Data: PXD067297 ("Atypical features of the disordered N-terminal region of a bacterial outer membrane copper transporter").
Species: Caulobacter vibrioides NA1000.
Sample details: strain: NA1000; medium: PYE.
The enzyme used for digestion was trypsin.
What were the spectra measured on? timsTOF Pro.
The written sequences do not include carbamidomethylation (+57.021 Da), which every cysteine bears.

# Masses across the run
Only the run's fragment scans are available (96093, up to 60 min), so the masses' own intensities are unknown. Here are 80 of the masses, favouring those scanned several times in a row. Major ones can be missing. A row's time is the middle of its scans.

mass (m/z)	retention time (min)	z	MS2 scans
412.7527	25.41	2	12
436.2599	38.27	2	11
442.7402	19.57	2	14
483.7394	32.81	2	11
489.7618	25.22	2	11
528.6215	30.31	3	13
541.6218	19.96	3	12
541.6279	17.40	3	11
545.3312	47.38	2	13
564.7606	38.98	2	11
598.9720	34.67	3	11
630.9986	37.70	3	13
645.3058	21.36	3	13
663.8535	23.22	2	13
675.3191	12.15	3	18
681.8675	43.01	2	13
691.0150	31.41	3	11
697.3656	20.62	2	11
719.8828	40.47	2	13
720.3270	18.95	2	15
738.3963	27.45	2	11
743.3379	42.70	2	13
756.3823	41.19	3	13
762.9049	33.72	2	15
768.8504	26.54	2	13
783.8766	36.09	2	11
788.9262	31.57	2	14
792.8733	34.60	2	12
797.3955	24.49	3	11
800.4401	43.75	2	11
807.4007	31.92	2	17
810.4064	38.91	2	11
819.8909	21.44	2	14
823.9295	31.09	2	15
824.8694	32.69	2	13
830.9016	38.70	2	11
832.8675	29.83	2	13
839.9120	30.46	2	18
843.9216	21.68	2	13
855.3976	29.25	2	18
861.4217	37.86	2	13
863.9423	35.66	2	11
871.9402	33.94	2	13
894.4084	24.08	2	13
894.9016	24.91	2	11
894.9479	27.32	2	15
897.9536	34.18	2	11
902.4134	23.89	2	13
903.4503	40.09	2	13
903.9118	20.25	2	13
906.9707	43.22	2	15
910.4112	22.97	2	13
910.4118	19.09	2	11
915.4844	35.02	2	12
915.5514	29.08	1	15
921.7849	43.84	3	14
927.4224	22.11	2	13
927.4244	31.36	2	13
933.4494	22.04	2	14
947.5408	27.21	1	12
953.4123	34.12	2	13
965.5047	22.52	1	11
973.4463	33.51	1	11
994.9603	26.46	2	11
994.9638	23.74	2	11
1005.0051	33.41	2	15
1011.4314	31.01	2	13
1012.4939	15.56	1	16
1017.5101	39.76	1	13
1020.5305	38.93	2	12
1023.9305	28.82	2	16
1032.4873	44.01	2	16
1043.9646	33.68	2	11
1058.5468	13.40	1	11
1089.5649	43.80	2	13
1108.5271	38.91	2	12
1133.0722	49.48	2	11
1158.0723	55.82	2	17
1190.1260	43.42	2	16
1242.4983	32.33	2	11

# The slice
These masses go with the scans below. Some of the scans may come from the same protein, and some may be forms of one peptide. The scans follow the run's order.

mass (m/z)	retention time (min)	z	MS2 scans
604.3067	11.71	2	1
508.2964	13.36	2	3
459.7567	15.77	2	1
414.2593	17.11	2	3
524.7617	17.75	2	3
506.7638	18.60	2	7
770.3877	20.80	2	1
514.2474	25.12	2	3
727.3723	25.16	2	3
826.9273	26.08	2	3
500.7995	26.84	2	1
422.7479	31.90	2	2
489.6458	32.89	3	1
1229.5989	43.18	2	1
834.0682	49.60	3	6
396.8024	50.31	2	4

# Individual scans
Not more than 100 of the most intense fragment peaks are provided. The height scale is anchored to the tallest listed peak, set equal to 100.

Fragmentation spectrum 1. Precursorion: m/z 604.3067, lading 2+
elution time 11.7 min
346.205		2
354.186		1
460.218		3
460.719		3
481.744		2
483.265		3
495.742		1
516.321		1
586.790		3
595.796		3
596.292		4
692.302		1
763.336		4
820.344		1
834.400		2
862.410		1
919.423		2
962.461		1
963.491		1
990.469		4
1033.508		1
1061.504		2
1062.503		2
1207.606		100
First choice: QDRYEAVGAAK
Confidence: 0.99
Runners-up: none
Source protein: Polyribonucleotide nucleotidyltransferase (pnp, B8GWZ0)
Fragment ions: y(4) 346.205, y(6) 516.321, b(5) 692.302, b(6) 763.336, b(7) 862.410, b(8) 919.423, b(8)++ 460.218, b(9) 990.469, b(9)++ 495.742, b(10) 1061.504, y(10)-NH3 1062.503, a(10) 1033.508, p-NH3++ 595.796, p 1207.606, b(8)++ isotope 460.719

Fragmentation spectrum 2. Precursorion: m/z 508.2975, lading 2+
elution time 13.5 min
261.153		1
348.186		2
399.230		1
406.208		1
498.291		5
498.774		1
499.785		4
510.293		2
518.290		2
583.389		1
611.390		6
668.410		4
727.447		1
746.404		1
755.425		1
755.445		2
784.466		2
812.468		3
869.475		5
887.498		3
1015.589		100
First choice: IREVIGSGGK
Confidence: 0.99
Runners-up: none
Source protein: Polyribonucleotide nucleotidyltransferase (pnp, B8GWZ0)
Fragment ions: y(3) 261.153, y(4) 348.186, y(6) 518.290, y(8) 746.404, b(3) 399.230, b(5) 611.390, b(6) 668.410, b(7) 755.445, b(8) 812.468, b(9) 869.475, a(5) 583.389, a(7) 727.447, a(8) 784.466, p-NH3++ 499.785, p 1015.589

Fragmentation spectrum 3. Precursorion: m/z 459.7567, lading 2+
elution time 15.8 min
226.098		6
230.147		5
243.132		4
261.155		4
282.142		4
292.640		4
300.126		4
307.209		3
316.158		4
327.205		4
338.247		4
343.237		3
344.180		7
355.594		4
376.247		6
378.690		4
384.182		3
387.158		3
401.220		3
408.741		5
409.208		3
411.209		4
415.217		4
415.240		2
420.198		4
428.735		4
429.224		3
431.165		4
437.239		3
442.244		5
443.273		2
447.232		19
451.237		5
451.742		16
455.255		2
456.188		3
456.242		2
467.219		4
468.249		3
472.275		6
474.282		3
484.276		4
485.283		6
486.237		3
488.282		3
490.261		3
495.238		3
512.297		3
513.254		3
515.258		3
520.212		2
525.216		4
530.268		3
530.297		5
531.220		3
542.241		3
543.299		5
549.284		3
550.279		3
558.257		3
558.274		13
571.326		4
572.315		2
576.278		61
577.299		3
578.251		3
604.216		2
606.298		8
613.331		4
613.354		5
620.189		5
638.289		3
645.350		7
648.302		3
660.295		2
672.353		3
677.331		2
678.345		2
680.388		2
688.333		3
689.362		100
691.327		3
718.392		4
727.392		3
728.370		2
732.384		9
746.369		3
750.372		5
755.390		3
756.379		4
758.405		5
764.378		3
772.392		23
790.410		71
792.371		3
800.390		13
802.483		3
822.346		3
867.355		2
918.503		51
First choice: KTIEWGGK
Confidence: 0.99
Runners-up: none
Source protein: Polyribonucleotide nucleotidyltransferase (pnp, B8GWZ0)
Fragment ions: y(3) 261.155, y(4) 447.232, y(5) 576.278, y(6) 689.362, y(7) 790.410, b(2) 230.147, b(3) 343.237, b(4) 472.275, b(7) 772.392, y(4)-H2O 429.224, y(5)-H2O 558.274, b(4)-NH3 455.255, p-NH3++ 451.237, p 918.503, int IE 243.132, int TIE 344.180, int IEWG 486.237

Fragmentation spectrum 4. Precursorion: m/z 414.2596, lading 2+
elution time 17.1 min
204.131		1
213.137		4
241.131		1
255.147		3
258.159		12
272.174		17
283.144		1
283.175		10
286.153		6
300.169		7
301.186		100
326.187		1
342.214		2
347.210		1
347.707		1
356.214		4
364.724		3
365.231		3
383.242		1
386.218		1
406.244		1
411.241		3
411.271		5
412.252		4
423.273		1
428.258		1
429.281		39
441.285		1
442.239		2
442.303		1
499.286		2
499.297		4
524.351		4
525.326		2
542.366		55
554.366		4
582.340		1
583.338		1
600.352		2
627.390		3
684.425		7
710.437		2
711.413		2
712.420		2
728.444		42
First choice: VWIKPGK
Confidence: 0.99
Runners-up: none
Source protein: Small ribosomal subunit protein uS9 (rpsI, B8H554)
Fragment ions: y(2) 204.131, y(3) 301.186, y(4) 429.281, y(5) 542.366, y(6) 728.444, y(6)++ 364.724, b(2) 286.153, y(3)-H2O 283.175, y(4)-H2O 411.271, y(4)-NH3 412.252, y(6)-NH3 711.413, y(6)-NH3++ 356.214, a(2) 258.159, int WI-CO 272.174, int WI 300.169

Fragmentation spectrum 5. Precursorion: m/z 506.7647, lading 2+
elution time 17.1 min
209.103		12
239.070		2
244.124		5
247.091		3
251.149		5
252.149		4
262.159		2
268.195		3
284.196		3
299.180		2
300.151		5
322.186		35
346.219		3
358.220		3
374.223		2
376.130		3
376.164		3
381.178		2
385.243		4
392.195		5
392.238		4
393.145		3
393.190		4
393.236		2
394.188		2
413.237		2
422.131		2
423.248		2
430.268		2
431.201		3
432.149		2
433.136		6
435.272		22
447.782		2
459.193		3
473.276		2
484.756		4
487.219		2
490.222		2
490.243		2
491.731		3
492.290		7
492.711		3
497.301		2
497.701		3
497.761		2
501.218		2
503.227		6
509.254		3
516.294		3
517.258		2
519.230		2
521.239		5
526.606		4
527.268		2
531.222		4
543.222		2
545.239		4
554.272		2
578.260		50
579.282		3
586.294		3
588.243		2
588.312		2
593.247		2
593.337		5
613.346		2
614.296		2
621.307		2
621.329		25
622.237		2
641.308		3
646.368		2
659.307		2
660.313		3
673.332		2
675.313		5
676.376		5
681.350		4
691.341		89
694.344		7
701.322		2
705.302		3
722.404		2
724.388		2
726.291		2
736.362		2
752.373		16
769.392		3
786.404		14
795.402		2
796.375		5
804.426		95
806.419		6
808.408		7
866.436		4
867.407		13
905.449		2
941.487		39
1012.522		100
First choice: AHILGEMNK
Confidence: 0.99
Runners-up: none
Source protein: Polyribonucleotide nucleotidyltransferase (pnp, B8GWZ0)
Fragment ions: y(3) 392.195, y(4) 521.239, y(5) 578.260, y(6) 691.341, y(7) 804.426, y(8) 941.487, b(2) 209.103, b(3) 322.186, b(4) 435.272, b(5) 492.290, b(6) 621.329, b(7) 752.373, y(4)-H2O 503.227, y(6)-H2O 673.332, a(6) 593.337, p-H2O++ 497.761, p 1012.522, int HI 251.149, int ILG 284.196, int ILGE 413.237

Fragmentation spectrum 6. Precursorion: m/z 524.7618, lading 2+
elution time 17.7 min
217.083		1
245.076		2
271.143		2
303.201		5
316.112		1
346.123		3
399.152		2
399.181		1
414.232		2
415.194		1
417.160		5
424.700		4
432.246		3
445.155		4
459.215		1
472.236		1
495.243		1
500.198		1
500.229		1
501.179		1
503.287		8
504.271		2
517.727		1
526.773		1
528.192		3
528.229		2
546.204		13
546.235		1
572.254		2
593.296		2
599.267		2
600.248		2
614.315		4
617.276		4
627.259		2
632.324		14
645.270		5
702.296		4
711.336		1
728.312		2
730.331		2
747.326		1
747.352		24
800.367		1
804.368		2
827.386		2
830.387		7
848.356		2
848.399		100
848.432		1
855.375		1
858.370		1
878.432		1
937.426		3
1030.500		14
First choice: SITDEAEVGK
Confidence: 0.99
Runners-up: none
Source protein: Polyribonucleotide nucleotidyltransferase (pnp, B8GWZ0)
Fragment ions: y(3) 303.201, y(4) 432.246, y(5) 503.287, y(6) 632.324, y(7) 747.352, y(8) 848.399, y(8)++ 424.700, b(5) 546.235, b(6) 617.276, y(4)-H2O 414.232, y(6)-H2O 614.315, y(7)-NH3 730.331, y(8)-H2O 830.387, y(9)-H2O++ 472.236, b(4)-H2O 399.181, b(5)-H2O 528.229, b(6)-H2O 599.267, b(7)-H2O 728.312, b(8)-H2O 827.386, int TD 217.083, int DE 245.076, int DEA 316.112, int TDE 346.123, int TDEA 417.160, int DEAE 445.155

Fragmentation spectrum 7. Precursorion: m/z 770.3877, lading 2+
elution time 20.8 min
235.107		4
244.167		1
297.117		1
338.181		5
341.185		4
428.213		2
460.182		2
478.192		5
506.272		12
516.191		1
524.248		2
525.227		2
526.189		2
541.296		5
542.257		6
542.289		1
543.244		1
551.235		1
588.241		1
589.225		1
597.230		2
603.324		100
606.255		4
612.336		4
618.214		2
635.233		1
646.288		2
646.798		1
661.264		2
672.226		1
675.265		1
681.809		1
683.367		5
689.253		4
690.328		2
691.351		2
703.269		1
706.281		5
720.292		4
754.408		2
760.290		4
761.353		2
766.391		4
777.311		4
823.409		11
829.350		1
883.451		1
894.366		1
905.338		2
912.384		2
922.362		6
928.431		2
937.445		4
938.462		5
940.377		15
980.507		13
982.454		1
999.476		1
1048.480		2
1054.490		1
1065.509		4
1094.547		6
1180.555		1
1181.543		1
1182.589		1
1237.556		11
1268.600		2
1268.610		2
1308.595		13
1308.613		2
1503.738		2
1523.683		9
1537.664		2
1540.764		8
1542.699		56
First choice: ASLSSNPEAAAPAEPK
Confidence: 0.90
Runners-up: none
Source protein: Small ribosomal subunit protein uS9 (rpsI, B8H554)
Fragment ions: y(2) 244.167, y(5) 541.296, y(6) 612.336, y(7) 683.367, y(8) 754.408, y(9) 883.451, y(10) 980.507, y(11) 1094.547, y(13) 1268.610, y(14)++ 691.351, b(10) 928.431, b(11) 999.476, b(4)-H2O 341.185, b(5)-H2O 428.213, b(6)-H2O 542.257, b(6)-NH3 543.244, b(11)-NH3 982.454

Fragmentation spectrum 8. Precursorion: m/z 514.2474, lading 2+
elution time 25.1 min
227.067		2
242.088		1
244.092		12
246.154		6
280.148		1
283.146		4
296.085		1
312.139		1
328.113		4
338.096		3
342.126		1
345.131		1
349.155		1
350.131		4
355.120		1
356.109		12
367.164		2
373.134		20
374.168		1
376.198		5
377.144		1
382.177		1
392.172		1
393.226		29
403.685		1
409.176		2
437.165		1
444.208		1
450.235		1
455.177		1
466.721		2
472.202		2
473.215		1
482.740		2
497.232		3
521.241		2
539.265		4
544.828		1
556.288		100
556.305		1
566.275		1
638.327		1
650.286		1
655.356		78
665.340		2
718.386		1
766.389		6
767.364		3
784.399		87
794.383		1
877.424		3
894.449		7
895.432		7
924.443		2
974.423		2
First choice: DQEVYFAR
Confidence: 0.99
Runners-up: none
Source protein: Small ribosomal subunit protein uS9 (rpsI, B8H554)
Fragment ions: y(2) 246.154, y(3) 393.226, y(4) 556.288, y(5) 655.356, y(6) 784.399, b(2) 244.092, b(3) 373.134, b(4) 472.202, y(3)-NH3 376.198, y(4)-NH3 539.265, y(5)-NH3 638.327, y(6)-H2O 766.389, y(6)-NH3 767.364, y(7)-H2O 894.449, y(7)-NH3 895.432, b(2)-NH3 227.067, b(3)-H2O 355.120, b(3)-NH3 356.109, b(4)-NH3 455.177, a(4) 444.208, int YFA 382.177

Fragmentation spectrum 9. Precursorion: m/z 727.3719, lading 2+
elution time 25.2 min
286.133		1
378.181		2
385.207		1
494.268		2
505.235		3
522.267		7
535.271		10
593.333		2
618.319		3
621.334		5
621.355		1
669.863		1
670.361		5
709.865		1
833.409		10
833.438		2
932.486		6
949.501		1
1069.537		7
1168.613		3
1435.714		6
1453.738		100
First choice: DGLVHVSQISNER
Confidence: 0.99
Runners-up: none
Source protein: Polyribonucleotide nucleotidyltransferase (pnp, B8GWZ0)
Fragment ions: y(4) 505.235, y(5) 618.319, y(7) 833.409, y(8) 932.486, y(9) 1069.537, y(9)++ 535.271, y(10) 1168.613, y(12)++ 669.863, b(4) 385.207, b(5) 522.267, b(6) 621.334, b(9) 949.501, a(5) 494.268, p 1453.738

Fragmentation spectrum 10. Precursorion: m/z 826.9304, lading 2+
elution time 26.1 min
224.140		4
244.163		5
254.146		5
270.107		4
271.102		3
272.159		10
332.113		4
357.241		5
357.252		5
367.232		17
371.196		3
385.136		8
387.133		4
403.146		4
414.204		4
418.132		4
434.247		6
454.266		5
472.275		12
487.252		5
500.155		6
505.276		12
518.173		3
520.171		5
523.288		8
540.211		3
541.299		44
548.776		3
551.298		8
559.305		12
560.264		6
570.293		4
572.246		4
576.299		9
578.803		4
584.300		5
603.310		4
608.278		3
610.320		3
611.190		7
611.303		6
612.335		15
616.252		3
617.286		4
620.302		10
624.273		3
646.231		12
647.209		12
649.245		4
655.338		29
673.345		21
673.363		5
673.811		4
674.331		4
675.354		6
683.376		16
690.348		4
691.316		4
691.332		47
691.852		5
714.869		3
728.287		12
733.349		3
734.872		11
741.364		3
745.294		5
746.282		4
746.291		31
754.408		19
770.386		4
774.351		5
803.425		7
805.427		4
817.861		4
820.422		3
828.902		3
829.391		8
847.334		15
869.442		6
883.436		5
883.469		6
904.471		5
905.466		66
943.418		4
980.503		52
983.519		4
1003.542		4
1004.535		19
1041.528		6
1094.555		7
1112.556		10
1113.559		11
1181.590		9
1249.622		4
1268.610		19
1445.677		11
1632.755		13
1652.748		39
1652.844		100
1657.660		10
Compared with scan 7, this peptide measures about 113.09 Da heavier. Recurring here: that scan's y(5), y(6), y(7), y(8), y(9), y(10), y(11) and y(13). Moved by the same mass: that scan's b(10) to 1041.528 (b(11) here), b(11) to 1112.556 (b(12) here).
First choice: LASLSSNPEAAAPAEPK
Confidence: 0.99
Runners-up: none
Source protein: Small ribosomal subunit protein uS9 (rpsI, B8H554)
Fragment ions: y(2) 244.163, y(5) 541.299, y(6) 612.335, y(7) 683.376, y(8) 754.408, y(9) 883.436, y(10) 980.503, y(11) 1094.555, y(12) 1181.590, y(13) 1268.610, y(15)++ 734.872, y(16)++ 770.386, b(3) 272.159, b(5) 472.275, b(6) 559.305, b(7) 673.345, b(11) 1041.528, b(12) 1112.556, y(5)-H2O 523.288, b(3)-H2O 254.146, b(4)-H2O 367.232, b(5)-H2O 454.266, b(7)-H2O 655.338, p 1652.844, b(12) isotope 1113.559

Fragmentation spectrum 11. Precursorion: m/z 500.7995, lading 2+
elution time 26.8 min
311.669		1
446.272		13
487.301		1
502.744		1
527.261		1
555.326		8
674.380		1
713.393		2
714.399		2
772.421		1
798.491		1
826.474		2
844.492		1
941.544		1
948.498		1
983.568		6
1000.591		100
First choice: RGILDTGLR
Confidence: 0.99
Runners-up: none
Source protein: Polyribonucleotide nucleotidyltransferase (pnp, B8GWZ0)
Fragment ions: y(4) 446.272, y(6) 674.380, y(8) 844.492, b(5) 555.326, b(7) 713.393, b(8) 826.474, p 1000.591

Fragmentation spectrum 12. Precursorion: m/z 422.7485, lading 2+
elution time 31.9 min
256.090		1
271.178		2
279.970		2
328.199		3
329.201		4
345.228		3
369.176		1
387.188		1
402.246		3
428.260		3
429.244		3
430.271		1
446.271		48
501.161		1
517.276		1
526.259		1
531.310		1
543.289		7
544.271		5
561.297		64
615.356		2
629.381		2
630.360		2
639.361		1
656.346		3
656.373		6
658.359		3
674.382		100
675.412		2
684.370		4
First choice: GILDTGLR
Confidence: 0.99
Runners-up: none
Source protein: Polyribonucleotide nucleotidyltransferase (pnp, B8GWZ0)
Fragment ions: y(3) 345.228, y(4) 446.271, y(5) 561.297, y(6) 674.382, y(2)-NH3 271.178, y(3)-NH3 328.199, y(4)-H2O 428.260, y(4)-NH3 429.244, y(5)-H2O 543.289, y(5)-NH3 544.271, y(6)-H2O 656.373, int LDTG 387.188

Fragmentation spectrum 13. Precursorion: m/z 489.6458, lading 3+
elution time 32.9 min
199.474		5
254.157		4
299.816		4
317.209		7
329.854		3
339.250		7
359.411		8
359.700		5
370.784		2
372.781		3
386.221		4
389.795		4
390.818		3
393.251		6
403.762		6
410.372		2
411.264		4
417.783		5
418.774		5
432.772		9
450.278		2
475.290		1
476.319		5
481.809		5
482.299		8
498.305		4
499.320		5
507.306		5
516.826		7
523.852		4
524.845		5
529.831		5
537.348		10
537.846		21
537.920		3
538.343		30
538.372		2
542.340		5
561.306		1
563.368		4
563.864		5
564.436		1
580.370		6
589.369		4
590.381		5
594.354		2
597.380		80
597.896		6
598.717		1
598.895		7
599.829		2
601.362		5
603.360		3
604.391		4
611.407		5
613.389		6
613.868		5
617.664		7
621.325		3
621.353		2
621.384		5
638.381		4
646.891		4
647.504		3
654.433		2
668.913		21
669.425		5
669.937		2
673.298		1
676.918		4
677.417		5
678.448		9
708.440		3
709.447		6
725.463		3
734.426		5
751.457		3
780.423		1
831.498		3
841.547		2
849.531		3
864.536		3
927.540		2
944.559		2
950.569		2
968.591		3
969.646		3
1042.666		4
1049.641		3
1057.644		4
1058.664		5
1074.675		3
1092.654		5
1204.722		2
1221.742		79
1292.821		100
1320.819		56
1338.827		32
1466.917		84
First choice: LIDRPIRPLFVK
Confidence: 0.99
Runners-up: none
Source protein: Polyribonucleotide nucleotidyltransferase (pnp, B8GWZ0)
Fragment ions: y(3) 393.251, y(9)++ 563.368, y(11)++ 677.417, b(4) 498.305, b(6) 708.440, b(7) 864.536, b(7)++ 432.772, b(9) 1074.675, b(9)++ 537.846, b(10) 1221.742, b(11) 1320.819, y(11)-NH3++ 668.913, b(8)-NH3 944.559, b(9)-NH3 1057.644, b(10)-NH3 1204.722, a(11) 1292.821, p 1466.917, y(9)++ isotope 563.864

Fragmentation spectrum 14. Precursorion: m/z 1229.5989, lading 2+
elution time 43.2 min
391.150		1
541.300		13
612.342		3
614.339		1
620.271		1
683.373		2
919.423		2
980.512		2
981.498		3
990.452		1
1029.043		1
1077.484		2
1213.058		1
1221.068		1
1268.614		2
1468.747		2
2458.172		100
Relative to scan 10, this peptide measures about 805.34 Da heavier. Shared peaks include that scan's y(5), y(6), y(7), y(10) and y(13). Shifted by that mass: scan 10's b(3) to 1077.484 (b(11) here).
First choice: TDAQGFDALASLSSNPEAAAPAEPK
Confidence: 0.90
Runners-up: none
Source protein: Small ribosomal subunit protein uS9 (rpsI, B8H554)
Fragment ions: y(5) 541.300, y(6) 612.342, y(7) 683.373, y(10) 980.512, y(13) 1268.614, y(15) 1468.747, b(6) 620.271, b(9) 919.423, b(10) 990.452, b(11) 1077.484, p-NH3++ 1221.068, p 2458.172

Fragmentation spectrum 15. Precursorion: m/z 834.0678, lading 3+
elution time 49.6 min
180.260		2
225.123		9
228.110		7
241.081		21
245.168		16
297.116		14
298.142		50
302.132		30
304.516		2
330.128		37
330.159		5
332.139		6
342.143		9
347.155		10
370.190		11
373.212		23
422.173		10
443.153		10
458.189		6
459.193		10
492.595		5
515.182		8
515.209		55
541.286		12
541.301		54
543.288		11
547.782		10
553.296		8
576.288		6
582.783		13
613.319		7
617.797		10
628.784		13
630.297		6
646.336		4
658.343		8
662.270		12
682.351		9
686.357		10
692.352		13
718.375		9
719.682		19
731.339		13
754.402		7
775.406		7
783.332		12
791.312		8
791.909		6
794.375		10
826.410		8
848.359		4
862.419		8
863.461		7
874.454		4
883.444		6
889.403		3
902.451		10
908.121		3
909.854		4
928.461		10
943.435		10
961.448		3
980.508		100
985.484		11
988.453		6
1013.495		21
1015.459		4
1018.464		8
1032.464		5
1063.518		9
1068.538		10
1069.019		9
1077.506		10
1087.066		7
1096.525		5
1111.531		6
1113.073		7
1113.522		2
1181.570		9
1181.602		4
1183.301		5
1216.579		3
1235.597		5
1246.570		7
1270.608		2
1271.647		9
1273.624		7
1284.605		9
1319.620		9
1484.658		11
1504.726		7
Against scan 14, this peptide measures about 42.00 Da heavier. The peaks in common include that scan's y(5) and y(10). Moved by the same mass: scan 14's b(6) to 662.270, b(10) to 1032.464.
First choice: [+42.0106]-TDAQGFDALASLSSNPEAAAPAEPK
Confidence: 0.99
Runners-up: none
Source protein: Small ribosomal subunit protein uS9 (rpsI, B8H554)
Fragment ions: y(3) 373.212, y(5) 541.301, y(8) 754.402, y(9) 883.444, y(10) 980.508, y(11)++ 547.782, y(12) 1181.570, b(3) 330.128, b(4) 458.189, b(5) 515.209, b(6) 662.270, b(8) 848.359, b(10) 1032.464, b(13) 1319.620, y(11)-NH3 1077.506, y(12)-NH3++ 582.783, y(14)-H2O++ 682.351, y(21)-NH3++ 1013.495, b(2)-H2O 241.081, a(3) 302.132, int PEA 298.142

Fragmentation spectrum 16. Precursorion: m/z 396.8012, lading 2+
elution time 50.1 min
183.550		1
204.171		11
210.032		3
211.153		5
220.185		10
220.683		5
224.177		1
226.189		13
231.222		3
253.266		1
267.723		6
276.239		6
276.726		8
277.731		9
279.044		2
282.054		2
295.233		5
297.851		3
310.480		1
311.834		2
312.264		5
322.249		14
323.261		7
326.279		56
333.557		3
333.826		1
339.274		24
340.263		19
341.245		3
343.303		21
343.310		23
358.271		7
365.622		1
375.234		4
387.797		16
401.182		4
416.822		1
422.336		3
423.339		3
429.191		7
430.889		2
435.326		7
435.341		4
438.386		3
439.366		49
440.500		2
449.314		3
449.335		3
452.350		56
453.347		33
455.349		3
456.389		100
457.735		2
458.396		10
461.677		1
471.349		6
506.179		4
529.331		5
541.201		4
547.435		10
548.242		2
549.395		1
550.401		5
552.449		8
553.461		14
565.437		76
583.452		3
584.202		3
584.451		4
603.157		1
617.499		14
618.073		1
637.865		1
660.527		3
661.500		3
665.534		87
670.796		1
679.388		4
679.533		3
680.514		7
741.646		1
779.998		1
First choice: no confident match

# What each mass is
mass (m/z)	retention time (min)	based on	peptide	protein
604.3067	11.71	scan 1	QDRYEAVGAAK	pnp
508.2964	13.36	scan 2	IREVIGSGGK	pnp
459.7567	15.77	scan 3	KTIEWGGK	pnp
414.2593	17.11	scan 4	VWIKPGK	rpsI
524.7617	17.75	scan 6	SITDEAEVGK	pnp
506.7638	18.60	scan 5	AHILGEMNK	pnp
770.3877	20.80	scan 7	ASLSSNPEAAAPAEPK	rpsI
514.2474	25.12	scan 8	DQEVYFAR	rpsI
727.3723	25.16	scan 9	DGLVHVSQISNER	pnp
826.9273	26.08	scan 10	LASLSSNPEAAAPAEPK	rpsI
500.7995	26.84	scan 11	RGILDTGLR	pnp
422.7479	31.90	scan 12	GILDTGLR	pnp
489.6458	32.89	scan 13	LIDRPIRPLFVK	pnp
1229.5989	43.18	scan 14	TDAQGFDALASLSSNPEAAAPAEPK	rpsI
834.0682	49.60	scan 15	[+42.0106]-TDAQGFDALASLSSNPEAAAPAEPK	rpsI
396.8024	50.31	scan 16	unknown	-

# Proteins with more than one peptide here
- Scans 1, 2, 3, 5, 6, 9, 11, 12 and 13: 9 peptides of Polyribonucleotide nucleotidyltransferase (pnp, B8GWZ0). These scans cover residues 7-14, 94-105, 263-273, 309-317, 533-541, 567-576, 616-625 and 648-660 of its 712 residues.
- Scans 4, 7, 8, 10, 14 and 15: 5 peptides of Small ribosomal subunit protein uS9 (rpsI, B8H554). These scans cover residues 2-26, 46-52 and 61-68 of its 157 residues.